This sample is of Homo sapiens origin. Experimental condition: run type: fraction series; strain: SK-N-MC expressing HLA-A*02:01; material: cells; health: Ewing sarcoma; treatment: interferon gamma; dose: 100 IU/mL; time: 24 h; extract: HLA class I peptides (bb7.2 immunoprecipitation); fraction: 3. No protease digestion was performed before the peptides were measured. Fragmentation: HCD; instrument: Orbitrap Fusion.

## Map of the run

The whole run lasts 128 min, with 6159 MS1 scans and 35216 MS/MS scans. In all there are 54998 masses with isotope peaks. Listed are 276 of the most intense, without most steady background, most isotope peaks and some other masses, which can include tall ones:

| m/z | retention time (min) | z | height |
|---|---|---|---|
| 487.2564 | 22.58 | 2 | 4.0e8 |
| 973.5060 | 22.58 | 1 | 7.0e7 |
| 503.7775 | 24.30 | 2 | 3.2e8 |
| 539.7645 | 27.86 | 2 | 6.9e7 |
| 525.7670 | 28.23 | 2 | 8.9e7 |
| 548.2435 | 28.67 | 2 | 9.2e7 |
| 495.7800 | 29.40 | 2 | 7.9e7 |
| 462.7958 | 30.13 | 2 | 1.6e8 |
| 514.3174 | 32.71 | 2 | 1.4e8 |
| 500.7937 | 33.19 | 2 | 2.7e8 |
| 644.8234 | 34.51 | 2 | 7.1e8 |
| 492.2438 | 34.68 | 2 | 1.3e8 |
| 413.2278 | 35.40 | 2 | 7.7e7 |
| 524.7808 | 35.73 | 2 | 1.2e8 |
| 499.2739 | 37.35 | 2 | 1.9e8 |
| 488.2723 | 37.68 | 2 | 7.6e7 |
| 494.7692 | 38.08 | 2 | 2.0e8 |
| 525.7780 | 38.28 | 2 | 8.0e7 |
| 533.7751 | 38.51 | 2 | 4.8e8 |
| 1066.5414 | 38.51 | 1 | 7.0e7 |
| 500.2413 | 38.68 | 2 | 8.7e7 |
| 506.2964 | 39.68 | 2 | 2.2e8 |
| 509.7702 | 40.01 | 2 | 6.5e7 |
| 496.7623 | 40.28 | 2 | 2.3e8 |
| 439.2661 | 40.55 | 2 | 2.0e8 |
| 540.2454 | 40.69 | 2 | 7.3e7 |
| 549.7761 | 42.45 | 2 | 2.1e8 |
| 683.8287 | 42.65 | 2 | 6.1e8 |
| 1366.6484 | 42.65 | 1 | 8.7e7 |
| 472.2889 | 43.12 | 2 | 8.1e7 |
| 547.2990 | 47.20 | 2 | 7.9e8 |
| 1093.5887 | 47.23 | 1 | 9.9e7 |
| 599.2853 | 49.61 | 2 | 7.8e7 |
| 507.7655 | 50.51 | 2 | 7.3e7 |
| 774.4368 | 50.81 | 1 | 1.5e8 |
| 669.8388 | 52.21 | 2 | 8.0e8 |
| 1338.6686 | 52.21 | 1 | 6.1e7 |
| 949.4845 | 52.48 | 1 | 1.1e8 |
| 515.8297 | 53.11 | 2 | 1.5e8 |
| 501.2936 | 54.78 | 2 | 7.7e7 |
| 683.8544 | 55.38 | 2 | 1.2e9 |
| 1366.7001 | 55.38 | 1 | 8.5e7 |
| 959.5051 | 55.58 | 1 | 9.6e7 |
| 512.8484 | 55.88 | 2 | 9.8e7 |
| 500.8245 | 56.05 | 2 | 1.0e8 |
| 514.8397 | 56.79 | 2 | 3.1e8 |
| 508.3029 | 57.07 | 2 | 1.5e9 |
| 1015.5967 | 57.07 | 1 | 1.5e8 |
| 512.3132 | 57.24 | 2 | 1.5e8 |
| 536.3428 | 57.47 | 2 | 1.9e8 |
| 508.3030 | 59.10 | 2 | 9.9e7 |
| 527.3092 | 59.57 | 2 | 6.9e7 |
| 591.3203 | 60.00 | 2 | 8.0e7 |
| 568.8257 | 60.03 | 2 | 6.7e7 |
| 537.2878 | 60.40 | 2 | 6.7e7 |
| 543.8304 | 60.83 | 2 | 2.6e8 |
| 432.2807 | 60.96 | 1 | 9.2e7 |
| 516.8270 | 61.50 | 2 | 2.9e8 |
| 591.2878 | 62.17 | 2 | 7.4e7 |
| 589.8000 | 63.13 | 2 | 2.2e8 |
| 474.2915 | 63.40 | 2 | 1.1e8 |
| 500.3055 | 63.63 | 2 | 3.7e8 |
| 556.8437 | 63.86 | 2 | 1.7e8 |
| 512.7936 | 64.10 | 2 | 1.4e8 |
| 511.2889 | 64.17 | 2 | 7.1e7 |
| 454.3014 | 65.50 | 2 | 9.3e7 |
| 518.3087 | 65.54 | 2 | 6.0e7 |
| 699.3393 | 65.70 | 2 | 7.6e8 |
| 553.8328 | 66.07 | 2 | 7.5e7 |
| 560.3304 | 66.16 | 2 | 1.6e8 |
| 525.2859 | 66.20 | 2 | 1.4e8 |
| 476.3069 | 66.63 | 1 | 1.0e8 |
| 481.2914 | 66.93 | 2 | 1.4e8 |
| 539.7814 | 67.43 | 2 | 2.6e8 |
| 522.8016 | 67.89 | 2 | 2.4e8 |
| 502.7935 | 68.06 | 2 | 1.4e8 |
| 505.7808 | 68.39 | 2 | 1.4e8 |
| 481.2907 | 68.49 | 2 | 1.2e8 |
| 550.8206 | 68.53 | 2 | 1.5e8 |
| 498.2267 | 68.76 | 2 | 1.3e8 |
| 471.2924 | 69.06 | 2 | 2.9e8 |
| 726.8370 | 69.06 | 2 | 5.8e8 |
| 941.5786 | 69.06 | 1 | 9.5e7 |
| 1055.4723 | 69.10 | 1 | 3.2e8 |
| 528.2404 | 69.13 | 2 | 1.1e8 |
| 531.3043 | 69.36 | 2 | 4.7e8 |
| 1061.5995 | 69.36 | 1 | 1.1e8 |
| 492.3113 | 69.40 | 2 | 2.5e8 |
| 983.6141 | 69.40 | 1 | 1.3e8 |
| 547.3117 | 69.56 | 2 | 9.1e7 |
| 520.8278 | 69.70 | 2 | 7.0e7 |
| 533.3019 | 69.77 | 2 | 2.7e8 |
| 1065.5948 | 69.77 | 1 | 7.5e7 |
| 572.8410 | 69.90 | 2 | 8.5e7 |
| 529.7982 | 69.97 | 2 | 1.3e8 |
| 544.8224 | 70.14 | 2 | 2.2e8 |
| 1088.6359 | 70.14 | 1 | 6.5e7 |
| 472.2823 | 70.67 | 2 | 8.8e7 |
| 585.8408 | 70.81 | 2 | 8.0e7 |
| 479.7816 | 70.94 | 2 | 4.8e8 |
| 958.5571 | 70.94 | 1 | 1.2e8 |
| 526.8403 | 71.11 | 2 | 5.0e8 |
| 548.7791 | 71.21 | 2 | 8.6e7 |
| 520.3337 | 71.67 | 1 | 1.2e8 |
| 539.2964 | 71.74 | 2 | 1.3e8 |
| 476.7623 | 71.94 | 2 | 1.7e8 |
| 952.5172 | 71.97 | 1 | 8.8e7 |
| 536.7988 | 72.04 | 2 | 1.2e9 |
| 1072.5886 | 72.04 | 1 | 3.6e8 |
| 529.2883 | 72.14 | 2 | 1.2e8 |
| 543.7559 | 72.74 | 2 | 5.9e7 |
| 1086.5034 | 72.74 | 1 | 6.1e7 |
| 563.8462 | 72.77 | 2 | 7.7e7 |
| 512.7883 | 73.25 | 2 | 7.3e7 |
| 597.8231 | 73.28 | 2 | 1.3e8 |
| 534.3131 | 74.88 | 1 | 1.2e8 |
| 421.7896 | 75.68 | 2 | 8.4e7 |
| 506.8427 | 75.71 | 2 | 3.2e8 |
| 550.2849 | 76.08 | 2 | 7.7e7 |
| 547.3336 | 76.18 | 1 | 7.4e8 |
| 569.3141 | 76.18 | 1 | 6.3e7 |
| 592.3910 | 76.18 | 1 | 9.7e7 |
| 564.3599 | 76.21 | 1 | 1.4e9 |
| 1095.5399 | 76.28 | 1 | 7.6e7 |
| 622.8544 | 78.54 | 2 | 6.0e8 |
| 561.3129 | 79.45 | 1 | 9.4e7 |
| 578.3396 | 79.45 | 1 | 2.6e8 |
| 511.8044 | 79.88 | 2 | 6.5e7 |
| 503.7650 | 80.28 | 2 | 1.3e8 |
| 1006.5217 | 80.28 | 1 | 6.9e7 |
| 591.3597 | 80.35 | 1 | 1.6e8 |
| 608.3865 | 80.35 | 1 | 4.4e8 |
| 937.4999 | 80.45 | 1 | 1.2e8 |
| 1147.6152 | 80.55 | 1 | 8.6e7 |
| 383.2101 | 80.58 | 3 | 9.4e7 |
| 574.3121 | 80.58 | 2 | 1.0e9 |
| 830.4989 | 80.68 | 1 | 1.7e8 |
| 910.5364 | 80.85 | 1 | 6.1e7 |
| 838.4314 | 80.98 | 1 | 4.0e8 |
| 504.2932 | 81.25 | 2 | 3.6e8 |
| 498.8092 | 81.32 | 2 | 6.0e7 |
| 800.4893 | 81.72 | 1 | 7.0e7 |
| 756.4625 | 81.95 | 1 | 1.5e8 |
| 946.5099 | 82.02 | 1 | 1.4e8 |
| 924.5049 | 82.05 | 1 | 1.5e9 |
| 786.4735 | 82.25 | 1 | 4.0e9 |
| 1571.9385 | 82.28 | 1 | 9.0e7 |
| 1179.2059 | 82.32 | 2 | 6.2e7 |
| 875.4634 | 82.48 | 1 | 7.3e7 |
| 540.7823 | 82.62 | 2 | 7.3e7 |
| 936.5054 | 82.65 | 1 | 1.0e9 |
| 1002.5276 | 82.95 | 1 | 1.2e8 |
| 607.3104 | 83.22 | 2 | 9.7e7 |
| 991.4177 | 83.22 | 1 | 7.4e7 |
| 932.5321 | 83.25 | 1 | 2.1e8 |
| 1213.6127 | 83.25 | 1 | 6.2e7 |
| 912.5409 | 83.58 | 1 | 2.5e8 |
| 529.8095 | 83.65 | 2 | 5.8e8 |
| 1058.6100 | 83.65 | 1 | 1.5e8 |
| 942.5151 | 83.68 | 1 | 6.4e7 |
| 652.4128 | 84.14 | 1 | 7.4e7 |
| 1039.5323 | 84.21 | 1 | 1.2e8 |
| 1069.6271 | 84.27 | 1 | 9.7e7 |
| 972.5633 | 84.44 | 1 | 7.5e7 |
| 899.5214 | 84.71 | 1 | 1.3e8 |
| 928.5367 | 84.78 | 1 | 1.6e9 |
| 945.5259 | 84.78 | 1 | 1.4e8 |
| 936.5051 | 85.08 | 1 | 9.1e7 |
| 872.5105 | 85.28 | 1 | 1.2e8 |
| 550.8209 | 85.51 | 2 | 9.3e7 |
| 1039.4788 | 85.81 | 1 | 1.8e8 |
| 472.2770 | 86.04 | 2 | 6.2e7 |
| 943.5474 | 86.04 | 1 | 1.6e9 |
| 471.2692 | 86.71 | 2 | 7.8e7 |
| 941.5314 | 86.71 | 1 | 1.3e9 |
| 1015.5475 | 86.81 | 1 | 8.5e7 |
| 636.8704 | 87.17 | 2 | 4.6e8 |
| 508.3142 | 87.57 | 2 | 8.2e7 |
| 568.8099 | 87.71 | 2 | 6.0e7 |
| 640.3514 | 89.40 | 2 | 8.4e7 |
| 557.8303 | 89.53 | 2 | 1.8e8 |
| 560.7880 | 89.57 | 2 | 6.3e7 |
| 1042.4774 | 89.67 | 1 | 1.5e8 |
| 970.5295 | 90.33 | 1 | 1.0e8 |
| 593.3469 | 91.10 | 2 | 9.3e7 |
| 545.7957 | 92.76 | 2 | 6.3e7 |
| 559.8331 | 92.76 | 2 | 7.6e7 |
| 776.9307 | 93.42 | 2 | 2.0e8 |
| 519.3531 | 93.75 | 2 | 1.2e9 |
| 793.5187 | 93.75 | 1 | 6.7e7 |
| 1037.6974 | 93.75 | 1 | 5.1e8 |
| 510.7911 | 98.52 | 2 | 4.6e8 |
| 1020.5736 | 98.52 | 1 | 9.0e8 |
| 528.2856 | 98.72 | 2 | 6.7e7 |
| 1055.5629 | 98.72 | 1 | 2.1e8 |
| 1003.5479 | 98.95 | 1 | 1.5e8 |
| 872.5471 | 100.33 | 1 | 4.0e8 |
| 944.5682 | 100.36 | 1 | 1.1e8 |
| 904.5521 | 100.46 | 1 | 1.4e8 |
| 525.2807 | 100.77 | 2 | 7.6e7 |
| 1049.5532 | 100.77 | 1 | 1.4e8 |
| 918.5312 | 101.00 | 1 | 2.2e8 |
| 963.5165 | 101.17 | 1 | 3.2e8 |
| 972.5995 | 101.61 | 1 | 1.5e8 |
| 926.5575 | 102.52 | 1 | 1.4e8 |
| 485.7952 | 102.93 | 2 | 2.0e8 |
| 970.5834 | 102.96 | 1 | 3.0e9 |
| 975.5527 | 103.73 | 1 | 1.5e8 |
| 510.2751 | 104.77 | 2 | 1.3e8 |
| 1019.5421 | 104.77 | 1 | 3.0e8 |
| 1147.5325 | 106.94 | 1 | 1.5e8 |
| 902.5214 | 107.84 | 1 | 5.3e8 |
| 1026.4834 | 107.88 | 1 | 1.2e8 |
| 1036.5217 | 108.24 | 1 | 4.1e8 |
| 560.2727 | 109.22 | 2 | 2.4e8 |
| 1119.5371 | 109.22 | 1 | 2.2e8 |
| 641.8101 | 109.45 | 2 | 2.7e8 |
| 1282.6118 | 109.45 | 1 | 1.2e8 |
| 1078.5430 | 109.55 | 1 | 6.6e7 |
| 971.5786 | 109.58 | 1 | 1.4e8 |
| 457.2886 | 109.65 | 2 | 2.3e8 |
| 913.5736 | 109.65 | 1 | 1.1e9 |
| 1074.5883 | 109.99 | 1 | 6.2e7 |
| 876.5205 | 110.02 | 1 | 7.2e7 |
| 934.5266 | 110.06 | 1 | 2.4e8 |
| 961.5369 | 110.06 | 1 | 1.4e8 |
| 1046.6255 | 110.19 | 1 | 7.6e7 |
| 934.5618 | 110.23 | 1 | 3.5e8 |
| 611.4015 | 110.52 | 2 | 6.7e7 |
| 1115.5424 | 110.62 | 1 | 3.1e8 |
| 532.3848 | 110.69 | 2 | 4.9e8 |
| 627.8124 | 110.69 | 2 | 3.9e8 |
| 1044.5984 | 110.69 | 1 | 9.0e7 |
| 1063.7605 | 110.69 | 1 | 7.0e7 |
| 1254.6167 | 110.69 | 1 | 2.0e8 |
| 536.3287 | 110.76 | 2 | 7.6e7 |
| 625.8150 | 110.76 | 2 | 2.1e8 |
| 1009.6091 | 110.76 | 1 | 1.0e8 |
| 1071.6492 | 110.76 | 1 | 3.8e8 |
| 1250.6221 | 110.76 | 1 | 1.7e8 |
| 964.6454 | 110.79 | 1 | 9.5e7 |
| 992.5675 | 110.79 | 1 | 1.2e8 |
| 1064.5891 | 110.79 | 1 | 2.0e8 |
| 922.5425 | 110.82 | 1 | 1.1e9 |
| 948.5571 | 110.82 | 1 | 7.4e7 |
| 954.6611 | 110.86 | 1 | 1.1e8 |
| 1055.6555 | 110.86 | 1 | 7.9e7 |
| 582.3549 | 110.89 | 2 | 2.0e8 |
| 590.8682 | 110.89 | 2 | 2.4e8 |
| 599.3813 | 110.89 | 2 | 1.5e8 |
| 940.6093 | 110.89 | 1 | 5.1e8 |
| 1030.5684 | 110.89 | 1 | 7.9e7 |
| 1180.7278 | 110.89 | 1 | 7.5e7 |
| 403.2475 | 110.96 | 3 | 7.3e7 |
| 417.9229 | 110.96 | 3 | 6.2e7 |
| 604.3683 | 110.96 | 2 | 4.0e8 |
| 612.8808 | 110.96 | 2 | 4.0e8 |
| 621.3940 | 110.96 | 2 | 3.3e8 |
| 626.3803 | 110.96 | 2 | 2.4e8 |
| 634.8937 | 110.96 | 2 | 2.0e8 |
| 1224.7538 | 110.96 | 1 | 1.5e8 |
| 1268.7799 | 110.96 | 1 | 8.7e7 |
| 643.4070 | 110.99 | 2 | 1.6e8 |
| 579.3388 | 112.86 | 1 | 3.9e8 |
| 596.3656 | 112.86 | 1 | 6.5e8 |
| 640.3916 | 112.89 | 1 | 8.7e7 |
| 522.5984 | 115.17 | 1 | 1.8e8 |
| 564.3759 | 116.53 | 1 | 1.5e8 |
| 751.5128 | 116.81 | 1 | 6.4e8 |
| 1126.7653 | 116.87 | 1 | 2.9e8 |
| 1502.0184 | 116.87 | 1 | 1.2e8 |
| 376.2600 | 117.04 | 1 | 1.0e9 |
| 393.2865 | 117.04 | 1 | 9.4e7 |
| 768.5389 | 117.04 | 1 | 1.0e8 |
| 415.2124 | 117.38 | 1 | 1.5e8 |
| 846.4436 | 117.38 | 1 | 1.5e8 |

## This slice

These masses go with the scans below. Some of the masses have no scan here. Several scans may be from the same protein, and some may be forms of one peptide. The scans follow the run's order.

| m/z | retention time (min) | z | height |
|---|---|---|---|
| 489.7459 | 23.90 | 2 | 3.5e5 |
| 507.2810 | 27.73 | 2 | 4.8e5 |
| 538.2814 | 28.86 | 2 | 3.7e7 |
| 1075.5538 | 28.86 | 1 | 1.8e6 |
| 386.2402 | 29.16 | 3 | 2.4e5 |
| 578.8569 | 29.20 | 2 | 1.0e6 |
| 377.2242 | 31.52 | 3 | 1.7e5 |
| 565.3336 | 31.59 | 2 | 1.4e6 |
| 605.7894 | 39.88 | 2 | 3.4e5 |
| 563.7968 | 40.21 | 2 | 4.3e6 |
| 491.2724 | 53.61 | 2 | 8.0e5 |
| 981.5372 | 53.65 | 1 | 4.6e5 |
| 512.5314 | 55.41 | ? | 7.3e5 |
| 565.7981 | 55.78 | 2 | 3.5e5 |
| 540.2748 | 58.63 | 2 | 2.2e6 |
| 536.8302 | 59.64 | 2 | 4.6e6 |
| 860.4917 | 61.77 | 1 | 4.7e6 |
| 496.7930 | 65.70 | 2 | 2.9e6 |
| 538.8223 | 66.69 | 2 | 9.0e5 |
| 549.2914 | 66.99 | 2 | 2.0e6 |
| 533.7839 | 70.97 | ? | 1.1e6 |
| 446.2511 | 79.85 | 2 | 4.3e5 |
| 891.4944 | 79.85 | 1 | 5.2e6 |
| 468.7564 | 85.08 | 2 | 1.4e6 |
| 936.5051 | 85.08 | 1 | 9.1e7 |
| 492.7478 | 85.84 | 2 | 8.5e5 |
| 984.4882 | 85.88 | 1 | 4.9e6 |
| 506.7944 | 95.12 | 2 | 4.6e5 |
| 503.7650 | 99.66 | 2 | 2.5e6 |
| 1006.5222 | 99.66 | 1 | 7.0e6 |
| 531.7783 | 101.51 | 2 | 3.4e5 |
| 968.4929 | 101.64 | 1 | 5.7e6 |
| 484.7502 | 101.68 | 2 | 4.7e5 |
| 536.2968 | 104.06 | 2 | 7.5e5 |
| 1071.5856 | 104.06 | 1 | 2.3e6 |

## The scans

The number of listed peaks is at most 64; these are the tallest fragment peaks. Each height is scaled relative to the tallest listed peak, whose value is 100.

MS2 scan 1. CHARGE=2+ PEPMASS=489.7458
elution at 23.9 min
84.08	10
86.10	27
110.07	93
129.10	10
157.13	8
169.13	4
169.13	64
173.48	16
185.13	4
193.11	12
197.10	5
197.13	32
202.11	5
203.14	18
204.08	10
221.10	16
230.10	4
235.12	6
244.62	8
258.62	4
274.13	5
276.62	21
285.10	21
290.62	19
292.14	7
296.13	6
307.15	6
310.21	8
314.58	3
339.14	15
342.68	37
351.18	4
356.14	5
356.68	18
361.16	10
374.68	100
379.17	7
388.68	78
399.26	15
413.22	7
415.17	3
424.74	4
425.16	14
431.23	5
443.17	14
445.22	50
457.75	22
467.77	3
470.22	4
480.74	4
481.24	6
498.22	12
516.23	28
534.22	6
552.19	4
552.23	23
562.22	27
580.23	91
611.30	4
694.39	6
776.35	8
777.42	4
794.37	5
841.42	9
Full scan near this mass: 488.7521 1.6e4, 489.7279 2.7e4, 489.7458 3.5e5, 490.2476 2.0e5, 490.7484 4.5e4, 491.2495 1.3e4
Best hit: HM[Oxidation]ASHPVLA (confidence 99%)
Labelled peaks:
immonium L/I: 86.10
immonium H: 110.07
internal PV-CO: 169.13
y2-H2O: 185.13
internal PV: 197.13
y2: 203.14
b2-CH4SO: 221.10
internal HP: 235.12
b2: 285.10
b5++: 290.62
b3-CH4SO: 292.14
internal ASH: 296.13
internal PVL: 310.21
b6++: 339.14
b3: 356.14
b4-CH4SO: 379.17
b7++: 388.68
y4: 399.26
a4: 415.17
b4-H2O: 425.16
b4: 443.17
b8++: 445.22
precursor-CH4SO++: 457.75
precursor-H2O++: 480.74
b5-CH4SO: 516.23
a5: 552.23
b5-H2O: 562.22
b5: 580.23
y7: 694.39
b7: 776.35
y8-CH4SO: 777.42
y8: 841.42

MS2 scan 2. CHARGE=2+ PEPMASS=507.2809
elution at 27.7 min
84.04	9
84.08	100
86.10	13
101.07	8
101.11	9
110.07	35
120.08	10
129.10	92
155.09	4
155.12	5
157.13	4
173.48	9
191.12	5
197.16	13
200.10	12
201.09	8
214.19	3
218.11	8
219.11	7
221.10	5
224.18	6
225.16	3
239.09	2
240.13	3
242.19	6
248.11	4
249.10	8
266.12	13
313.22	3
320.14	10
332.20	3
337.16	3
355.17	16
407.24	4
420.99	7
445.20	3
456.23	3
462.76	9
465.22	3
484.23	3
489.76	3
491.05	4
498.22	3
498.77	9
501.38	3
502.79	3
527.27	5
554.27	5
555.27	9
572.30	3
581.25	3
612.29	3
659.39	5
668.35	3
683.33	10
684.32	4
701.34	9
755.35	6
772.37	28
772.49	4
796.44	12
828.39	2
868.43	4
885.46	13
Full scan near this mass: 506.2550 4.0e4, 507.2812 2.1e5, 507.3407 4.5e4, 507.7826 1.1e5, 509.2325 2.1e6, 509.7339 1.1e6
Best hit: KLAFAQHQA (confidence 99%)
Labelled peaks:
immonium Q-NH3: 84.04
immonium K-NH3: 84.08
immonium L/I: 86.10
immonium Q: 101.07
a1: 101.11
immonium H: 110.07
immonium F: 120.08
y2-H2O: 200.10
y2-NH3: 201.09
a2: 214.19
y2: 218.11
b2-H2O: 224.18
b2-NH3: 225.16
b2: 242.19
b3: 313.22
internal LAF: 332.20
y3-H2O: 337.16
y3: 355.17
b8++: 462.76
y4-H2O: 465.22
internal FAQH: 484.23
precursor-NH3++: 498.77
y5: 554.27
b6: 659.39
y6-NH3: 684.32
y6: 701.34
y7-NH3: 755.35
y7: 772.37
b7: 796.44
y8-NH3: 868.43
y8: 885.46

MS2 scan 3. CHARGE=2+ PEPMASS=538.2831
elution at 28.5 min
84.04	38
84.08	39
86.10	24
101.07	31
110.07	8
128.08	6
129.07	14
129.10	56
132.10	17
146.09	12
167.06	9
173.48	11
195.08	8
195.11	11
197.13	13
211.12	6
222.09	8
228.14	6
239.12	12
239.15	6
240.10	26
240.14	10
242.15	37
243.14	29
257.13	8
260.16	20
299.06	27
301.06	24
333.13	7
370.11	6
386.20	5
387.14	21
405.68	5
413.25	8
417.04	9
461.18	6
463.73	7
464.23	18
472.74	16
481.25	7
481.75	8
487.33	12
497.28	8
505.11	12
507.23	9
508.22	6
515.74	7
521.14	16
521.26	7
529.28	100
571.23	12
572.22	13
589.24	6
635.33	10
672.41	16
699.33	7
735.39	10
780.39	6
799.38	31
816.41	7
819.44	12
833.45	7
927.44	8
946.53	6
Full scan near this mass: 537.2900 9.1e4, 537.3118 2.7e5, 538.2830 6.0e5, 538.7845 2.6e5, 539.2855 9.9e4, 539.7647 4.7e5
Best hit: QQM[Oxidation]GQKVQL (confidence 99%)
Labelled peaks:
immonium Q-NH3: 84.04
immonium K-NH3: 84.08
immonium L/I: 86.10
a1: 101.07
y1: 132.10
internal VQ: 228.14
b2-H2O: 239.12
b2-NH3: 240.10
y2-H2O: 242.15
y2-NH3: 243.14
b2: 257.13
y2: 260.16
internal QM[Oxidation]G: 333.13
b3-NH3: 387.14
internal GQKV: 413.25
b4: 461.18
b8-H2O++: 463.73
b8-NH3++: 464.23
b8++: 472.74
y4: 487.33
precursor-H2O++: 529.28
b5-H2O: 571.23
b5-NH3: 572.22
b5: 589.24
y6: 672.41
b6-H2O: 699.33
b7-NH3: 799.38
b7: 816.41
y7: 819.44
b8-NH3: 927.44

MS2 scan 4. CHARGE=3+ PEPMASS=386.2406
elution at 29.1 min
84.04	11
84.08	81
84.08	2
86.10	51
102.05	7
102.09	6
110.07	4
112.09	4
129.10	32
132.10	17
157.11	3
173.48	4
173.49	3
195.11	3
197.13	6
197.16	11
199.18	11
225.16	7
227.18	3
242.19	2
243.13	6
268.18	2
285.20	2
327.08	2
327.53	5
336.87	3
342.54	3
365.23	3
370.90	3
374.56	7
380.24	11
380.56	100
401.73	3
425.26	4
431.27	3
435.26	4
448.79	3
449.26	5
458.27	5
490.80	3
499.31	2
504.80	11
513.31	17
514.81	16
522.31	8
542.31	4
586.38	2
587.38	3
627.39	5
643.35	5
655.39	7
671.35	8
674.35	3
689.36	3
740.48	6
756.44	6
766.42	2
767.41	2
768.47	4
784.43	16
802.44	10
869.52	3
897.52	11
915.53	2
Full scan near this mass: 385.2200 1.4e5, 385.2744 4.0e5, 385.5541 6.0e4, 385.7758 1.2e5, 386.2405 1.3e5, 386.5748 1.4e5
Best hit: KILKEQERL (confidence 85%); alternatively IKLKEEQRI (confidence 5%)
Labelled peaks (top candidate):
immonium E-H2O: 84.04
immonium K-NH3: 84.08
immonium L/I: 86.10
immonium E: 102.05
immonium R-NH3: 112.09
y1: 132.10
internal IL-CO: 199.18
b2-NH3: 225.16
internal IL: 227.18
b2: 242.19
precursor-H2O+++: 380.24
precursor-NH3+++: 380.56
y6++: 401.73
y7-H2O++: 449.26
y7++: 458.27
b8-NH3++: 504.80
b8++: 513.31
y8++: 514.81
y5: 674.35
y6-H2O: 784.43
y6: 802.44
y7-H2O: 897.52
y7: 915.53

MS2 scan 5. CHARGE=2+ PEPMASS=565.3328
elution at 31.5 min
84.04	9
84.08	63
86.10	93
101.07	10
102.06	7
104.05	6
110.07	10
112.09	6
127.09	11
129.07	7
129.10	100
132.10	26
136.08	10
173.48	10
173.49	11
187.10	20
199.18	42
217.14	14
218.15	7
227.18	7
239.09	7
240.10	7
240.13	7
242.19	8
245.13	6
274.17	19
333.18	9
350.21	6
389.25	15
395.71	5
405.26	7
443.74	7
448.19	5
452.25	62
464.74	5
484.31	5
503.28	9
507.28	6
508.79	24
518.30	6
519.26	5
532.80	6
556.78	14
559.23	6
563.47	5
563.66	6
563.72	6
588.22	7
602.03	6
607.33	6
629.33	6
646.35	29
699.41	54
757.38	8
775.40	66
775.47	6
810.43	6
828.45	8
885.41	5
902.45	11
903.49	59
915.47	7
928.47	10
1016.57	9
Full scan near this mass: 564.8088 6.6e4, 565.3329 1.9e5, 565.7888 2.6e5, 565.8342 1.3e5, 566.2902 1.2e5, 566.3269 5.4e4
Best hit: LLKEQERTL (confidence 99%)
Labelled peaks:
immonium E-H2O: 84.04
immonium K-NH3: 84.08
immonium L/I: 86.10
immonium Q: 101.07
immonium E: 102.06
immonium R-NH3: 112.09
y1: 132.10
a2: 199.18
b2: 227.18
internal LK: 242.19
y3: 389.25
y7-NH3++: 443.74
y7++: 452.25
b4: 484.31
y8++: 508.79
y4: 518.30
y5-NH3: 629.33
y5: 646.35
y6-H2O: 757.38
y6: 775.40
y7: 903.49
y8: 1016.57

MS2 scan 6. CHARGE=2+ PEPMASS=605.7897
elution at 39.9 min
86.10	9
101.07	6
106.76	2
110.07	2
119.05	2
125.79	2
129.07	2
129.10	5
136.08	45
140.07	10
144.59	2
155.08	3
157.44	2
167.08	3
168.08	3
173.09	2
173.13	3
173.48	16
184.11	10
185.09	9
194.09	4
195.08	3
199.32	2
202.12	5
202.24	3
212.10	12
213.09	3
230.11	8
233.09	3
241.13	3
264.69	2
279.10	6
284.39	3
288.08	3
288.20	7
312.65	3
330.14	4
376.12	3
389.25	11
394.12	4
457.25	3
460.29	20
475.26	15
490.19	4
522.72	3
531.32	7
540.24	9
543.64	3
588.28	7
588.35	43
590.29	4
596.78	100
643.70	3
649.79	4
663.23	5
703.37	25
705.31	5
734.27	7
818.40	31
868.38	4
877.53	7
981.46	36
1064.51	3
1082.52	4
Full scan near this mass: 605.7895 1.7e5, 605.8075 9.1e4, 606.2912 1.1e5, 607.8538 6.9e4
Best hit: QTYDDGAATRL (confidence 99%)
Labelled peaks:
immonium L/I: 86.10
a1: 101.07
internal GA: 129.07
immonium Y: 136.08
internal AT-H2O: 155.08
internal AT: 173.09
a2: 202.12
b2-H2O: 212.10
b2-NH3: 213.09
b2: 230.11
internal YD: 279.10
internal DDG: 288.08
y2: 288.20
y3: 389.25
internal YDD: 394.12
y4: 460.29
b4-H2O: 490.19
y5: 531.32
b10++: 540.24
y6: 588.35
precursor-H2O++: 596.78
b6-NH3: 663.23
y7: 703.37
b7-NH3: 734.27
y8: 818.40
y9: 981.46
y10: 1082.52

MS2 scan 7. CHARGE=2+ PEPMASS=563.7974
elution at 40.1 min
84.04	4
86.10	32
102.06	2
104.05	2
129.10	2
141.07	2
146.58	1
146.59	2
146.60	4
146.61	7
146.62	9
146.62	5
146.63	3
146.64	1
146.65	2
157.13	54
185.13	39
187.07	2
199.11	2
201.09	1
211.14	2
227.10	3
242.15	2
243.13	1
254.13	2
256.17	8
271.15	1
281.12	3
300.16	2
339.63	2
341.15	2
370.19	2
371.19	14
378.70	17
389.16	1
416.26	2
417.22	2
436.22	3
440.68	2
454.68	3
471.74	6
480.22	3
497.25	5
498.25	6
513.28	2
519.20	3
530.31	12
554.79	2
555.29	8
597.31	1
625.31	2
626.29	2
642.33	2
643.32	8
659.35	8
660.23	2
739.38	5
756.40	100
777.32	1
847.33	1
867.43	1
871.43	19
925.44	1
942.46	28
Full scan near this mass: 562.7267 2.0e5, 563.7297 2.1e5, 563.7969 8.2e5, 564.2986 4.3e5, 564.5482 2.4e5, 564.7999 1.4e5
Best hit: ALADPENRQL (confidence 99%)
Labelled peaks:
immonium E-H2O: 84.04
immonium L/I: 86.10
immonium E: 102.06
a2: 157.13
b2: 185.13
internal AD: 187.07
internal PE-CO: 199.11
internal PE: 227.10
y2-H2O: 242.15
y2-NH3: 243.13
b3: 256.17
internal NR: 271.15
internal LAD: 300.16
internal PEN: 341.15
y6-NH3++: 370.19
b4: 371.19
y6++: 378.70
y3: 416.26
y7++: 436.22
y8++: 471.74
internal PENR: 497.25
b9++: 498.25
y4-NH3: 513.28
y4: 530.31
precursor-H2O++: 554.79
precursor-NH3++: 555.29
internal PENRQ: 625.31
y5-NH3: 642.33
y5: 659.35
y6-NH3: 739.38
y6: 756.40
b8: 867.43
y7: 871.43
y8-NH3: 925.44
y8: 942.46

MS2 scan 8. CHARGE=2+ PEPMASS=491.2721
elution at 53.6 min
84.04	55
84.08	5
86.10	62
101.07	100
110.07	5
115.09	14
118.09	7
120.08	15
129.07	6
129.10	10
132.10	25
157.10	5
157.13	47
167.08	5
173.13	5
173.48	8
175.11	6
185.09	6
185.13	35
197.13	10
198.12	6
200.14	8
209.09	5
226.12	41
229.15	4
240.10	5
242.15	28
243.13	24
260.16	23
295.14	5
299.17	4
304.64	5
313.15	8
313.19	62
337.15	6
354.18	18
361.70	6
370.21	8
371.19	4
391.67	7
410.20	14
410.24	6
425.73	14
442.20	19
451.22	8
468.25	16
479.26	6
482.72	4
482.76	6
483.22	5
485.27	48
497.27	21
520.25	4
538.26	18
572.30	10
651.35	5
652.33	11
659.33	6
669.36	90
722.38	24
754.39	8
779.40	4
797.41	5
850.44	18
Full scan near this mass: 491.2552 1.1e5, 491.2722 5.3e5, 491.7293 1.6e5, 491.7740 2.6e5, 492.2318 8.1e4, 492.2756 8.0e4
Best hit: ALQPSPQQL (confidence 99%)
Labelled peaks:
immonium Q-NH3: 84.04
immonium L/I: 86.10
immonium Q: 101.07
y1: 132.10
internal PS-CO: 157.10
a2: 157.13
internal PS-H2O: 167.08
internal PS: 185.09
b2: 185.13
internal QP-CO: 198.12
internal QP: 226.12
y2-H2O: 242.15
y2-NH3: 243.13
y2: 260.16
internal QPS-H2O: 295.14
internal QPS: 313.15
b3: 313.19
internal PQQ: 354.18
y3-H2O: 370.21
y3-NH3: 371.19
internal QPSP: 410.20
b4: 410.24
y4-NH3: 468.25
b5-H2O: 479.26
precursor-NH3++: 482.76
y4: 485.27
b5: 497.27
internal PSPQQ: 538.26
y5: 572.30
y6-H2O: 651.35
y6-NH3: 652.33
y6: 669.36
b7: 722.38
y7-H2O: 779.40
y7: 797.41
b8: 850.44

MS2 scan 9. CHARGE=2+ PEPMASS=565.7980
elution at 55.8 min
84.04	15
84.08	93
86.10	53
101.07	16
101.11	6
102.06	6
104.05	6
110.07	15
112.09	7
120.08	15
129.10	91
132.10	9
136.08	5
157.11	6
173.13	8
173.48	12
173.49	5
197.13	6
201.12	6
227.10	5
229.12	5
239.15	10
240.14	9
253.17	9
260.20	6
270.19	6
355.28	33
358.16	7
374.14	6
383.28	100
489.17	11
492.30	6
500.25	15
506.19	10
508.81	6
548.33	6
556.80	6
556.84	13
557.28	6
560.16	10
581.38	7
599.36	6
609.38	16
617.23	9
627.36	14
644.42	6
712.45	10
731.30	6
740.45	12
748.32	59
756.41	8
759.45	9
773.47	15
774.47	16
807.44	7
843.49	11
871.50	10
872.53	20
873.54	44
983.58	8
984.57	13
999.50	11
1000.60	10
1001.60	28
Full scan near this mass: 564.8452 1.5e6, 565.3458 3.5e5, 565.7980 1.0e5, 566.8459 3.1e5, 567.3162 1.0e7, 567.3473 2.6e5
Best hit: RLIPEM[Oxidation]DQI (confidence 98%)
Labelled peaks:
immonium E-H2O: 84.04
immonium L/I: 86.10
immonium Q: 101.07
immonium E: 102.06
immonium M: 104.05
immonium R-NH3: 112.09
y1: 132.10
b2-NH3: 253.17
b2: 270.19
a3: 355.28
y3-NH3: 358.16
internal PEM[Oxidation]: 374.14
b3: 383.28
internal PEM[Oxidation]D: 489.17
b8++: 500.25
precursor-H2O++: 556.80
precursor-NH3++: 557.28
a5: 581.38
b5: 609.38
internal PEM[Oxidation]DQ: 617.23
y6-NH3: 731.30
y6: 748.32
b6: 756.41
b7-CH4SO: 807.44
b8: 999.50

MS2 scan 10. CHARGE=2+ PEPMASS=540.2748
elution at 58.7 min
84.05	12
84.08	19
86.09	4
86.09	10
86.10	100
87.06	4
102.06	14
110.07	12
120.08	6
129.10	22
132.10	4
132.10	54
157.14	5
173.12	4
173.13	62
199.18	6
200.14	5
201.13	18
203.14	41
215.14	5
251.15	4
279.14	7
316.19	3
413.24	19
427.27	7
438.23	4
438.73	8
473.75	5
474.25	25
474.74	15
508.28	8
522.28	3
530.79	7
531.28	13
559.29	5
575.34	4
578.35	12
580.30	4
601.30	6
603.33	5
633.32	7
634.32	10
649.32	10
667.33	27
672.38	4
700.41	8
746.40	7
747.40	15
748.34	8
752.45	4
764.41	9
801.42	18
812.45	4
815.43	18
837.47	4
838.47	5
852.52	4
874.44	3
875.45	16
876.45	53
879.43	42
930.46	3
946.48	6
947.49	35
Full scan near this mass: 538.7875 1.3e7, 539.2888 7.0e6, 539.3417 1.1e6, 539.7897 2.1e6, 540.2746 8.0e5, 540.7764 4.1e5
Best hit: SLDSRIEM[Oxidation]L (confidence 99%)
Labelled peaks:
immonium E-H2O: 84.05
immonium L/I: 86.10
immonium E: 102.06
y1: 132.10
a2: 173.13
b2: 201.13
y2-CH4SO: 215.14
y2: 279.14
precursor-CH4SO++: 508.28
b5: 559.29
b6: 672.38
y6-CH4SO: 700.41
y6: 764.41
b7: 801.42
y7-CH4SO: 815.43
y7: 879.43

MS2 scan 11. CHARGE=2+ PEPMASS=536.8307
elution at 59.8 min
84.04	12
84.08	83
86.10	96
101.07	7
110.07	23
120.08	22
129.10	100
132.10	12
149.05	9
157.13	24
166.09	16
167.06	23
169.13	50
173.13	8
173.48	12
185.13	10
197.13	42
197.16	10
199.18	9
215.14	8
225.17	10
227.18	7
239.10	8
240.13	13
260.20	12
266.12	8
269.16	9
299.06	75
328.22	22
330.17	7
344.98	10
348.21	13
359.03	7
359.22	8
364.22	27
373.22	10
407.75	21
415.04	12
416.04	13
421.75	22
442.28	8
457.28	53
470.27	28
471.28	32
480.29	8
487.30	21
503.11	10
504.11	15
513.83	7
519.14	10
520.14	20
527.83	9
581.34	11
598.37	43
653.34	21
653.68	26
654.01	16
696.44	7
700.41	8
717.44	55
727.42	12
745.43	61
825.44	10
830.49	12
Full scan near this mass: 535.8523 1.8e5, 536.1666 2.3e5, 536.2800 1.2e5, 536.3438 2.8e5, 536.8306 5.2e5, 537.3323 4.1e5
Best hit: RLAEKFPVI (confidence 99%)
Labelled peaks:
immonium E-H2O: 84.04
immonium K-NH3: 84.08
immonium L/I: 86.10
immonium F: 120.08
y1: 132.10
y3: 328.22
b6-H2O++: 364.22
b6++: 373.22
b7++: 421.75
a4: 442.28
y4-H2O: 457.28
b4: 470.27
b8++: 471.28
precursor-H2O++: 527.83
b5-NH3: 581.34
b5: 598.37
a6: 717.44
b6-H2O: 727.42
b6: 745.43

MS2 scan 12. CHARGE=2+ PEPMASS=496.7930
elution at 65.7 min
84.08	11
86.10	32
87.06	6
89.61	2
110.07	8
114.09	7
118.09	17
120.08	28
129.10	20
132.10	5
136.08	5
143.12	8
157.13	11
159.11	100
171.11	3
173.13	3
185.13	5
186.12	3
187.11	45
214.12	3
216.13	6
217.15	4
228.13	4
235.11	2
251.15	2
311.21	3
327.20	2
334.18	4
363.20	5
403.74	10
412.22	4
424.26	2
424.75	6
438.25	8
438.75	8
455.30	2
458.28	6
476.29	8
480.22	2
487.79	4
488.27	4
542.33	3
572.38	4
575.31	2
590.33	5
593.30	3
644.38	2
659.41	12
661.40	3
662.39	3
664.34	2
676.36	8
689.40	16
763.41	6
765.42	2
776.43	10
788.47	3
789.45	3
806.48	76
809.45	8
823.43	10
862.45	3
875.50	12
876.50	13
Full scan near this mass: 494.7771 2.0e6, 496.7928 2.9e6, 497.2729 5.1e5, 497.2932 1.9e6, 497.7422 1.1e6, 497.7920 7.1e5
Best hit: SVFSKINVV (confidence 99%)
Labelled peaks:
immonium K-NH3: 84.08
immonium L/I: 86.10
immonium N: 87.06
y1: 118.09
immonium F: 120.08
a2: 159.11
internal NV-CO: 186.12
b2: 187.11
internal NV: 214.12
internal SK: 216.13
y2: 217.15
internal IN: 228.13
internal FS: 235.11
internal INV: 327.20
b3: 334.18
internal FSK: 363.20
y7++: 403.74
b8++: 438.25
b8++ 13C: 438.75
internal KINV: 455.30
internal FSKI: 476.29
precursor-H2O++: 487.79
y5: 572.38
b6-H2O: 644.38
y6: 659.41
b6: 662.39
b7: 776.43
y7-H2O: 788.47
y7-NH3: 789.45
y7: 806.48
b8: 875.50
b8 13C: 876.50

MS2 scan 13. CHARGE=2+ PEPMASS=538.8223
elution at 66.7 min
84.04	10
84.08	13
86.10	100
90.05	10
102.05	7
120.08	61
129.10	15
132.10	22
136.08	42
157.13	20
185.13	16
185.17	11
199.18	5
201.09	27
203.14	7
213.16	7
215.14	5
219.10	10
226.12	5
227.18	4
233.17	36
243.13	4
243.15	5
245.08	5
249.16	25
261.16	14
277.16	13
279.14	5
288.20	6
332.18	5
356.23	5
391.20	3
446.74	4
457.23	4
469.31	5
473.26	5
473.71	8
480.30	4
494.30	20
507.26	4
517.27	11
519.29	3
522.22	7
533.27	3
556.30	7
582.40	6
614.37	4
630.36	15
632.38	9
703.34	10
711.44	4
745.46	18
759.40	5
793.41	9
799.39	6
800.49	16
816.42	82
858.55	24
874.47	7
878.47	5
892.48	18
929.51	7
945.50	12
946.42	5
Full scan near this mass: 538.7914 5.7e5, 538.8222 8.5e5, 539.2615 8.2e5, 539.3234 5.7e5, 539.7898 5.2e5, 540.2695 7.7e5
Best hit: YLNKILIEA (confidence 99%)
Labelled peaks:
immonium E-H2O: 84.04
immonium K-NH3: 84.08
immonium L/I: 86.10
y1: 90.05
immonium E: 102.05
immonium Y: 136.08
y2-H2O: 201.09
y2: 219.10
a2: 249.16
b2: 277.16
y3: 332.18
internal LNK: 356.23
b3: 391.20
internal LNKI: 469.31
b8++: 494.30
b4: 519.29
b5-H2O: 614.37
b5: 632.38
b6: 745.46
y7: 800.49
b7: 858.55
Another precursor seems to contribute: VLDEVDQM[Oxidation]L [z=2] - y1 132.10, b2 213.16, y2 279.14, b4 457.23, y4 522.22, b5 556.30, b7 799.39, b8 946.42

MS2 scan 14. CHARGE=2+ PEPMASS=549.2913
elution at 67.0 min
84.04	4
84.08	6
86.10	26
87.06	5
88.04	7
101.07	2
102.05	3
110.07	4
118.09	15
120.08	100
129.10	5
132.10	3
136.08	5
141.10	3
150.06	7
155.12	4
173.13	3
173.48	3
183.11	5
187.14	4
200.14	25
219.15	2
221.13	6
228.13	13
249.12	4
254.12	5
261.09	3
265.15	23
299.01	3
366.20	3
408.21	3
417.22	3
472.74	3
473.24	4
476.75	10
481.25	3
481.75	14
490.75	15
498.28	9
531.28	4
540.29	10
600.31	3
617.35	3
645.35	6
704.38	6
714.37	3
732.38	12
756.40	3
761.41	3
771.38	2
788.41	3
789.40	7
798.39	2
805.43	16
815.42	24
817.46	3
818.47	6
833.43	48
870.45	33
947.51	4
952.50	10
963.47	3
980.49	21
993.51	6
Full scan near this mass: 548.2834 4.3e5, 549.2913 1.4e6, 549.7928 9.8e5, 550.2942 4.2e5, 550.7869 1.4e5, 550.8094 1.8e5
Best hit: NLNRFSTFV (confidence 99%)
Labelled peaks:
immonium L/I: 86.10
a1: 87.06
y1: 118.09
immonium F: 120.08
a2: 200.14
internal TF-CO: 221.13
b2: 228.13
internal TF: 249.12
y2: 265.15
y3: 366.20
b7-H2O++: 408.21
b7++: 417.22
b4-NH3: 481.25
b8-H2O++: 481.75
b8++: 490.75
b4: 498.28
precursor-H2O++: 540.29
a5: 617.35
b5: 645.35
a6: 704.38
b6-H2O: 714.37
b6: 732.38
y6: 756.40
a7: 805.43
b7-H2O: 815.42
b7: 833.43
y7: 870.45
a8: 952.50
b8-NH3: 963.47
b8: 980.49

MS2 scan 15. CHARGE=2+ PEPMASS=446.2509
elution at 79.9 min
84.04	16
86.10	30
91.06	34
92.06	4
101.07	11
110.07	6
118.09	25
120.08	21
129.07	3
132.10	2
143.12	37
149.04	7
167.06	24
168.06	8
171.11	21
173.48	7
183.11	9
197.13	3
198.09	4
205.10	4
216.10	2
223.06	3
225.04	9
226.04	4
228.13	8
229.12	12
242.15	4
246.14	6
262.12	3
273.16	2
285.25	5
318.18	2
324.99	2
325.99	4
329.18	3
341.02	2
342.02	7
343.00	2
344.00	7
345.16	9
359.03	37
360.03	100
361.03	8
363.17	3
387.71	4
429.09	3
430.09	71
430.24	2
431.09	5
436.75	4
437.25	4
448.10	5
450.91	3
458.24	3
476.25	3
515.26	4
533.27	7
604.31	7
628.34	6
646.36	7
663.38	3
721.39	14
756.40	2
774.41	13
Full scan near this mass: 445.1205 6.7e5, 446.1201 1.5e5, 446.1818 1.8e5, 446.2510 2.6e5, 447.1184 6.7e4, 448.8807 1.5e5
Best hit: AVFGGTLQV (confidence 98%)
Labelled peaks:
immonium Q-NH3: 84.04
immonium L/I: 86.10
immonium Q: 101.07
y1: 118.09
immonium F: 120.08
a2: 143.12
b2: 171.11
internal GGT-H2O: 198.09
internal GGT: 216.10
y2-H2O: 228.13
y2-NH3: 229.12
y2: 246.14
internal FGG: 262.12
b3: 318.18
internal GGTL: 329.18
internal FGGT: 363.17
b6-H2O: 515.26
b6: 533.27
b7-H2O: 628.34
b7: 646.36
y7: 721.39
b8-H2O: 756.40
b8: 774.41

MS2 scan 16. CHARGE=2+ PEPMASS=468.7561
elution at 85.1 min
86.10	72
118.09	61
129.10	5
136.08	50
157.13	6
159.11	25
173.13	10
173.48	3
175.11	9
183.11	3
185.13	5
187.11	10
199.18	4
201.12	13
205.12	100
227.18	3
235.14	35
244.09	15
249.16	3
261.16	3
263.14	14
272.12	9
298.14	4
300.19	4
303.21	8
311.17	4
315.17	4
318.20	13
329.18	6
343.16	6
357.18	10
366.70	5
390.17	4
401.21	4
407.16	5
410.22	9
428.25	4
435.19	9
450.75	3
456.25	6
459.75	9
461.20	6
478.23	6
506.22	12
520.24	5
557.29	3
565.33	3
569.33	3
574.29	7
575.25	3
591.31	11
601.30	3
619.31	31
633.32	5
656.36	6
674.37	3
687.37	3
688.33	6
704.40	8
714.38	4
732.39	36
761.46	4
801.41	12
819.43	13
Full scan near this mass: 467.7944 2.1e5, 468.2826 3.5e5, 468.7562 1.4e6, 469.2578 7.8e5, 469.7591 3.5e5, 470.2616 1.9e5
Best hit: YVGDAILSV (confidence 99%)
Labelled peaks:
immonium L/I: 86.10
y1: 118.09
immonium Y: 136.08
internal AI-CO: 157.13
internal LS-CO: 173.13
internal LS-H2O: 183.11
internal AI: 185.13
y2-H2O: 187.11
internal IL-CO: 199.18
internal LS: 201.12
y2: 205.12
internal IL: 227.18
a2: 235.14
internal GDA: 244.09
b2: 263.14
internal VGD: 272.12
y3-H2O: 300.19
y3: 318.20
internal VGDA: 343.16
internal GDAI: 357.18
b4: 435.19
precursor-H2O++: 459.75
a5: 478.23
b5: 506.22
a6: 591.31
b6-H2O: 601.30
b6: 619.31
y7-H2O: 656.36
y7: 674.37
a7: 704.40
b7-H2O: 714.38
b7: 732.39
b8-H2O: 801.41
b8: 819.43

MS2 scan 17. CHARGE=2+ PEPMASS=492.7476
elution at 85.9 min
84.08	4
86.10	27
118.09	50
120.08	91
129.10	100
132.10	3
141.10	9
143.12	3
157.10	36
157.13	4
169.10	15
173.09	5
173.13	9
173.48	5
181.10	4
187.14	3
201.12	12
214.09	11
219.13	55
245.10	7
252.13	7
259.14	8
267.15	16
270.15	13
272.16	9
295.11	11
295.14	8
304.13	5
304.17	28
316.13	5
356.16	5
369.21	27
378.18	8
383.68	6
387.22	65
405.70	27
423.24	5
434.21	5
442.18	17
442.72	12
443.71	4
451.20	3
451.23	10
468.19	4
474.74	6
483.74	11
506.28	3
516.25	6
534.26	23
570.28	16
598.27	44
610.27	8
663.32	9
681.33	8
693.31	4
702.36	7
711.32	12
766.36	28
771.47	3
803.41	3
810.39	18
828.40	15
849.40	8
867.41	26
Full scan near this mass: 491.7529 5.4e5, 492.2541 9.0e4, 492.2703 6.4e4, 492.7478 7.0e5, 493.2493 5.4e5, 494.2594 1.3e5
Best hit: GVFFM[Oxidation]PATV (confidence 99%)
Labelled peaks:
y1: 118.09
immonium F: 120.08
a2: 129.10
internal PA-CO: 141.10
b2: 157.10
internal PA: 169.10
internal AT: 173.09
y2-H2O: 201.12
y2: 219.13
internal M[Oxidation]P: 245.10
internal PAT-H2O: 252.13
internal FF-CO: 267.15
internal PAT: 270.15
y3-H2O: 272.16
internal FM[Oxidation]: 295.11
internal FF: 295.14
b3: 304.17
internal M[Oxidation]PA: 316.13
y4-H2O: 369.21
y4: 387.22
a4: 423.24
internal FFM[Oxidation]: 442.18
b4: 451.23
precursor-H2O++: 483.74
y5-H2O: 516.25
y5: 534.26
a5: 570.28
b5: 598.27
y6-H2O: 663.32
y6: 681.33
b7-CH4SO: 702.36
b7: 766.36
b8-CH4SO: 803.41
y7-H2O: 810.39
y7: 828.40
b8-H2O: 849.40
b8: 867.41

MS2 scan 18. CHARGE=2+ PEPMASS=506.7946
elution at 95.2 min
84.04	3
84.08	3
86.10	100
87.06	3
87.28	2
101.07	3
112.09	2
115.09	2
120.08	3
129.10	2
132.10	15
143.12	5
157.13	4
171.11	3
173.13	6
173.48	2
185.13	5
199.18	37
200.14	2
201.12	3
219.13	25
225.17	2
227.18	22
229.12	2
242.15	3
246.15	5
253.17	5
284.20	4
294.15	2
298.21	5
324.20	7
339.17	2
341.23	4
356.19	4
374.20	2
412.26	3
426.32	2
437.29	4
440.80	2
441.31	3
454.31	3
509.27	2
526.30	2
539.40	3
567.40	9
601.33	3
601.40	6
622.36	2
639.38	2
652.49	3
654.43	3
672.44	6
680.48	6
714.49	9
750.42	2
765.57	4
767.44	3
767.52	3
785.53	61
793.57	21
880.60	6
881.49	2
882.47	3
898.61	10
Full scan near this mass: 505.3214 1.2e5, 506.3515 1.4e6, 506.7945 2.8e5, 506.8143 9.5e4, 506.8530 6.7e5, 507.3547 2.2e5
Best hit: GLLQNLQNL (confidence 99%)
Labelled peaks:
immonium Q-NH3: 84.04
immonium L/I: 86.10
immonium N: 87.06
immonium Q: 101.07
y1: 132.10
a2: 143.12
b2: 171.11
y2-NH3: 229.12
y2: 246.15
b3: 284.20
y3-H2O: 356.19
y3: 374.20
b4: 412.26
b5-NH3: 509.27
b5: 526.30
y5: 601.33
b6-NH3: 622.36
b6: 639.38
b7-NH3: 750.42
b7: 767.44
b8: 881.49

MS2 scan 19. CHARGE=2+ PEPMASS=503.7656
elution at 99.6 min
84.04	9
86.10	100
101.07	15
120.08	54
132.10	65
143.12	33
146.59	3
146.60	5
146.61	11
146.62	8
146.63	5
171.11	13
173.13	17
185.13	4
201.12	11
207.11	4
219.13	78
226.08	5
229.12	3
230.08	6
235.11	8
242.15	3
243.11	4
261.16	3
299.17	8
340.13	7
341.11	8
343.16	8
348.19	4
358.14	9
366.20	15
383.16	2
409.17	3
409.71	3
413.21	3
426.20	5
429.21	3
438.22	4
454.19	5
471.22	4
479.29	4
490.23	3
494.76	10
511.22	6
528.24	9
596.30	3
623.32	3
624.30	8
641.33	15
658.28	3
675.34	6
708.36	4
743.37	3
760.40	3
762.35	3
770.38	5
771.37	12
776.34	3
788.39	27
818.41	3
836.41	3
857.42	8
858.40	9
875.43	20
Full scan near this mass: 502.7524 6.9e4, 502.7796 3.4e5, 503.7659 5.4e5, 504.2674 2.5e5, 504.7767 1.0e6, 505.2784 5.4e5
Best hit: GLQNDLFSL (confidence 99%)
Labelled peaks:
immonium Q-NH3: 84.04
immonium L/I: 86.10
immonium Q: 101.07
immonium F: 120.08
y1: 132.10
a2: 143.12
b2: 171.11
y2-H2O: 201.12
internal FS-CO: 207.11
y2: 219.13
internal DL: 229.12
internal ND: 230.08
internal FS: 235.11
internal LQ: 242.15
internal QN: 243.11
internal LF: 261.16
b3: 299.17
internal NDL: 343.16
y3-H2O: 348.19
internal QND: 358.14
y3: 366.20
b4: 413.21
internal LQND: 471.22
y4: 479.29
internal NDLF: 490.23
precursor-H2O++: 494.76
b5-NH3: 511.22
b5: 528.24
b6-H2O: 623.32
b6-NH3: 624.30
b6: 641.33
y6: 708.36
a7: 760.40
b7-H2O: 770.38
b7-NH3: 771.37
b7: 788.39
y7-H2O: 818.41
y7: 836.41
b8-H2O: 857.42
b8-NH3: 858.40
b8: 875.43

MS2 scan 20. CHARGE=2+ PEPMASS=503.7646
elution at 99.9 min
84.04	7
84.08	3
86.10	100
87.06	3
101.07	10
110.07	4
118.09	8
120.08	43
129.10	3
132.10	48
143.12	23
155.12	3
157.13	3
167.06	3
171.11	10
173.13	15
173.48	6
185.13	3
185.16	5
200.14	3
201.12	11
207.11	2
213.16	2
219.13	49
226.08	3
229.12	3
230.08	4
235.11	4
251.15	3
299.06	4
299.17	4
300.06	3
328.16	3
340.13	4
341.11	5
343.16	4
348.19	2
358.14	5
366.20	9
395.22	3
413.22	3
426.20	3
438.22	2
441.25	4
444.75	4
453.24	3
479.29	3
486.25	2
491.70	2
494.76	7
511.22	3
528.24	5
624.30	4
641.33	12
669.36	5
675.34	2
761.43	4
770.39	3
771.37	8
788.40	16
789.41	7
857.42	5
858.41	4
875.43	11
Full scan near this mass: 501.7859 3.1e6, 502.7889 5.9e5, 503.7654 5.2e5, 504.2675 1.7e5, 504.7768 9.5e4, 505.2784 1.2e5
Same precursor as scan 19 and at about the same time. The peaks in common include scan 19's b5, b6, b7, b8, y1, y2, y3 and y4.
Best hit: GLQNDLFSL (confidence 99%)
Labelled peaks:
immonium Q-NH3: 84.04
immonium L/I: 86.10
immonium N: 87.06
immonium Q: 101.07
immonium F: 120.08
y1: 132.10
a2: 143.12
b2: 171.11
y2-H2O: 201.12
internal FS-CO: 207.11
y2: 219.13
internal DL: 229.12
internal ND: 230.08
internal FS: 235.11
b3: 299.17
internal NDL: 343.16
y3-H2O: 348.19
internal QND: 358.14
y3: 366.20
b4: 413.22
y4: 479.29
precursor-H2O++: 494.76
b5-NH3: 511.22
b5: 528.24
b6-NH3: 624.30
b6: 641.33
b7-H2O: 770.39
b7-NH3: 771.37
b7: 788.40
b8-H2O: 857.42
b8-NH3: 858.41
b8: 875.43

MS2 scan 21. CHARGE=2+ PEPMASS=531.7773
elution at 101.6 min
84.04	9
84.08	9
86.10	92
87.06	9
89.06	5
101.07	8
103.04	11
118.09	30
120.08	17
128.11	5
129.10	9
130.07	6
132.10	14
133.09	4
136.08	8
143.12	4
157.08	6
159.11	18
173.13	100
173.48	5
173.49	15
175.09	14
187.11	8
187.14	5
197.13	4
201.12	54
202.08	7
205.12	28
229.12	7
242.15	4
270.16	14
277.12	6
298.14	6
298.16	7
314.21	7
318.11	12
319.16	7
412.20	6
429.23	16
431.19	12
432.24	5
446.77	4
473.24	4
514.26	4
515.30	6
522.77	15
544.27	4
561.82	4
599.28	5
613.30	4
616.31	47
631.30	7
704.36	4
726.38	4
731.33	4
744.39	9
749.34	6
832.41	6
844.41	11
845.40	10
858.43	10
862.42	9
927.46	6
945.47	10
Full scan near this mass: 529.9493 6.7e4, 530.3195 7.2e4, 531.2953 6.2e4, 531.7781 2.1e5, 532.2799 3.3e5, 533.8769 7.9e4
Best hit: none found

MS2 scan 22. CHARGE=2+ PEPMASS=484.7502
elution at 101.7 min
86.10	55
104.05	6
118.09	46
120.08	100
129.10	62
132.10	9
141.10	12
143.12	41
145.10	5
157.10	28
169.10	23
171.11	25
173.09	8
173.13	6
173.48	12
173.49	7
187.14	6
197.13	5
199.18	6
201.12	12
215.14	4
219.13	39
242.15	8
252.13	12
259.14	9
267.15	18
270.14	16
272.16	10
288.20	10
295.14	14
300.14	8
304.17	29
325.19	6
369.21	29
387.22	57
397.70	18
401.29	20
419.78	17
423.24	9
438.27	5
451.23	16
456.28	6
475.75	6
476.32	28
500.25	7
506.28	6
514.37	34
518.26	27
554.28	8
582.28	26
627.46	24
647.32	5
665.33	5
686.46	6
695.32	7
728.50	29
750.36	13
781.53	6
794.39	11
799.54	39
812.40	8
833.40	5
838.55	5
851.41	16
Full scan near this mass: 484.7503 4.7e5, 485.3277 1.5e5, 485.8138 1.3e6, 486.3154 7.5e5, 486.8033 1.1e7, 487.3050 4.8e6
Relative to scan 17, the neutral mass is about 15.99 Da lighter. Shared peaks include that scan's b2, b3, b4, y1, y2 and y4. Shifted by that mass: scan 17's b5 to 582.28, b7 to 750.36, b8 to 851.41, y5 to 518.26, y6 to 665.33.
Best hit: GVFFMPATV (confidence 99%)
Labelled peaks:
immonium M: 104.05
y1: 118.09
immonium F: 120.08
a2: 129.10
internal PA-CO: 141.10
internal AT-CO: 145.10
b2: 157.10
internal PA: 169.10
internal AT: 173.09
y2-H2O: 201.12
y2: 219.13
internal PAT-H2O: 252.13
internal FF-CO: 267.15
internal PAT: 270.14
y3-H2O: 272.16
internal FF: 295.14
internal MPA: 300.14
b3: 304.17
y4-H2O: 369.21
y4: 387.22
a4: 423.24
b4: 451.23
precursor-H2O++: 475.75
y5-H2O: 500.25
y5: 518.26
a5: 554.28
b5: 582.28
y6-H2O: 647.32
y6: 665.33
b7: 750.36
y7-H2O: 794.39
y7: 812.40
b8-H2O: 833.40
b8: 851.41

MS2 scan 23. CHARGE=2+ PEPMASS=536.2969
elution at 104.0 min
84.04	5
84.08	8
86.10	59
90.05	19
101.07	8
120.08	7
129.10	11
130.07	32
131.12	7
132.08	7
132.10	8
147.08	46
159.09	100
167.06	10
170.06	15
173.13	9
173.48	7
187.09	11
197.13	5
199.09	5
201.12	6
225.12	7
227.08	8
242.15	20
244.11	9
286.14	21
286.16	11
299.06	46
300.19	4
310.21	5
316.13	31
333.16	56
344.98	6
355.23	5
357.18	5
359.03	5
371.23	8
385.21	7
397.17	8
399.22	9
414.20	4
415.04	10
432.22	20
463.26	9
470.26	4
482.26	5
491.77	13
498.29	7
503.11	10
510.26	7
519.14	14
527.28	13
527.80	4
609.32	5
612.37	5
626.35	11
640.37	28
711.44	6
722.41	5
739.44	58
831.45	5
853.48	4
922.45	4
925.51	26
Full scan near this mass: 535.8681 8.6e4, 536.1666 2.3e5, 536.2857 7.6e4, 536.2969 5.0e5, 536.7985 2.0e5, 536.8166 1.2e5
Best hit: IQLDGLVWGA (confidence 99%)
Labelled peaks:
immonium Q-NH3: 84.04
immonium L/I: 86.10
y1: 90.05
immonium Q: 101.07
y2: 147.08
immonium W: 159.09
b2-NH3: 225.12
b2: 242.15
internal WG: 244.11
internal LDG: 286.14
internal VW: 286.16
y3: 333.16
b3: 355.23
internal QLD: 357.18
internal DGLV: 385.21
internal LDGL: 399.22
internal QLDG: 414.20
y4: 432.22
b4: 470.26
b5-NH3: 510.26
b5: 527.28
a6: 612.37
b6: 640.37
a7: 711.44
b7-NH3: 722.41
b7: 739.44
b8: 925.51

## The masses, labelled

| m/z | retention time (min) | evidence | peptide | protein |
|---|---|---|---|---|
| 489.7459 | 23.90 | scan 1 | HM[Oxidation]ASHPVLA | SNX18 |
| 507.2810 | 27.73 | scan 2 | KLAFAQHQA | CLCC1 |
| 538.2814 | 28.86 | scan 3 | QQM[Oxidation]GQKVQL | GBP1 (or a close relative) |
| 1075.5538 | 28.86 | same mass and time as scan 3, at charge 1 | QQM[Oxidation]GQKVQL | GBP1 (or a close relative) |
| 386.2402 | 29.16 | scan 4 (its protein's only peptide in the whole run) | KILKEQERL | STIP1 (rests on one peptide) |
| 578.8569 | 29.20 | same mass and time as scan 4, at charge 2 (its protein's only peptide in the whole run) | KILKEQERL | STIP1 (rests on one peptide) |
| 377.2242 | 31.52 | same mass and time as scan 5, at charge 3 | LLKEQERTL | GBP1 |
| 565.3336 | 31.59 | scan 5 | LLKEQERTL | GBP1 |
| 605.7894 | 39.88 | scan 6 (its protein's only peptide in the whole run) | QTYDDGAATRL | ZC3H14 (rests on one peptide) |
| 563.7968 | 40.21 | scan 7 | ALADPENRQL | SNTB1 |
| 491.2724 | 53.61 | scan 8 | ALQPSPQQL | SNX18 |
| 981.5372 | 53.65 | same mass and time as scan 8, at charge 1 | ALQPSPQQL | SNX18 |
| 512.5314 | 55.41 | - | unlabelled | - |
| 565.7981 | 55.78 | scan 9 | RLIPEM[Oxidation]DQI | HYOU1 |
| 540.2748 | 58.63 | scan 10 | SLDSRIEM[Oxidation]L | SETD1A (or a close relative) |
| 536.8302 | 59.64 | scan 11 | RLAEKFPVI | SNX18 |
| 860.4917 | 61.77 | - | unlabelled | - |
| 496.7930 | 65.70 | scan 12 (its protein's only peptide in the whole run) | SVFSKINVV | HSPBAP1 (rests on one peptide) |
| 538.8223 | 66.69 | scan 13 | YLNKILIEA | CLCC1 |
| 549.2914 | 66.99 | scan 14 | NLNRFSTFV | SNX18 |
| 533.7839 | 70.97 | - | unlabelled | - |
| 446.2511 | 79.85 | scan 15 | AVFGGTLQV | LRRC8A |
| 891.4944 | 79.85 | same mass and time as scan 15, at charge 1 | AVFGGTLQV | LRRC8A |
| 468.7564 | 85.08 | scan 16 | YVGDAILSV | SNTB1 |
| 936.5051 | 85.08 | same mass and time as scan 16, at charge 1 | YVGDAILSV | SNTB1 |
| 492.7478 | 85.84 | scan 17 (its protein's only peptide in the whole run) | GVFFM[Oxidation]PATV | PARP4 (rests on one peptide) |
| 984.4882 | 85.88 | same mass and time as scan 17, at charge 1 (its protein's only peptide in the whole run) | GVFFM[Oxidation]PATV | PARP4 (rests on one peptide) |
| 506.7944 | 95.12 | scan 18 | GLLQNLQNL | LRRC8A |
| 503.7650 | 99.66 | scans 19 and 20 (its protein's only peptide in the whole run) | GLQNDLFSL | NPEPPS (rests on one peptide) |
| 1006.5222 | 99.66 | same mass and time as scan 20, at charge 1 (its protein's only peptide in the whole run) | GLQNDLFSL | NPEPPS (rests on one peptide) |
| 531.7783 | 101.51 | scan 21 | unlabelled | - |
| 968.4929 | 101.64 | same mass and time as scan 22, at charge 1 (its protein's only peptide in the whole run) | GVFFMPATV | PARP4 (rests on one peptide) |
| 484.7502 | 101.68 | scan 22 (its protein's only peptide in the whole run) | GVFFMPATV | PARP4 (rests on one peptide) |
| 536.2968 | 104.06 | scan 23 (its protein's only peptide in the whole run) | IQLDGLVWGA | EEF1D (rests on one peptide) |
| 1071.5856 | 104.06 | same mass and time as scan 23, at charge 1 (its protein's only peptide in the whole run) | IQLDGLVWGA | EEF1D (rests on one peptide) |

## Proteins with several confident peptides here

- Scans 1, 8, 11 and 14: 4 peptides of Sorting nexin-18 (SNX18, Q96RF0). These scans cover residues 132-140, 228-236, 322-330 and 362-370 of its 628 residues.
- Scans 2 and 13: 2 peptides of Chloride channel CLIC-like protein 1 (CLCC1, Q96S66). These scans cover residues 100-108 and 234-242 of its 551 residues.
- Scans 3 and 5: 2 peptides of Guanylate-binding protein 1 (GBP1, P32455). These scans cover residues 337-345 and 542-550 of its 592 residues. 1 of the peptides could also come from a close relative.
- Scans 7 and 16: 2 peptides of Beta-1-syntrophin (SNTB1, Q13884). These scans cover residues 155-163 and 256-265 of its 538 residues.
- Scans 15 and 18: 2 peptides of Volume-regulated anion channel subunit LRRC8A (LRRC8A, Q8IWT6). These scans cover residues 39-47 and 705-713 of its 810 residues.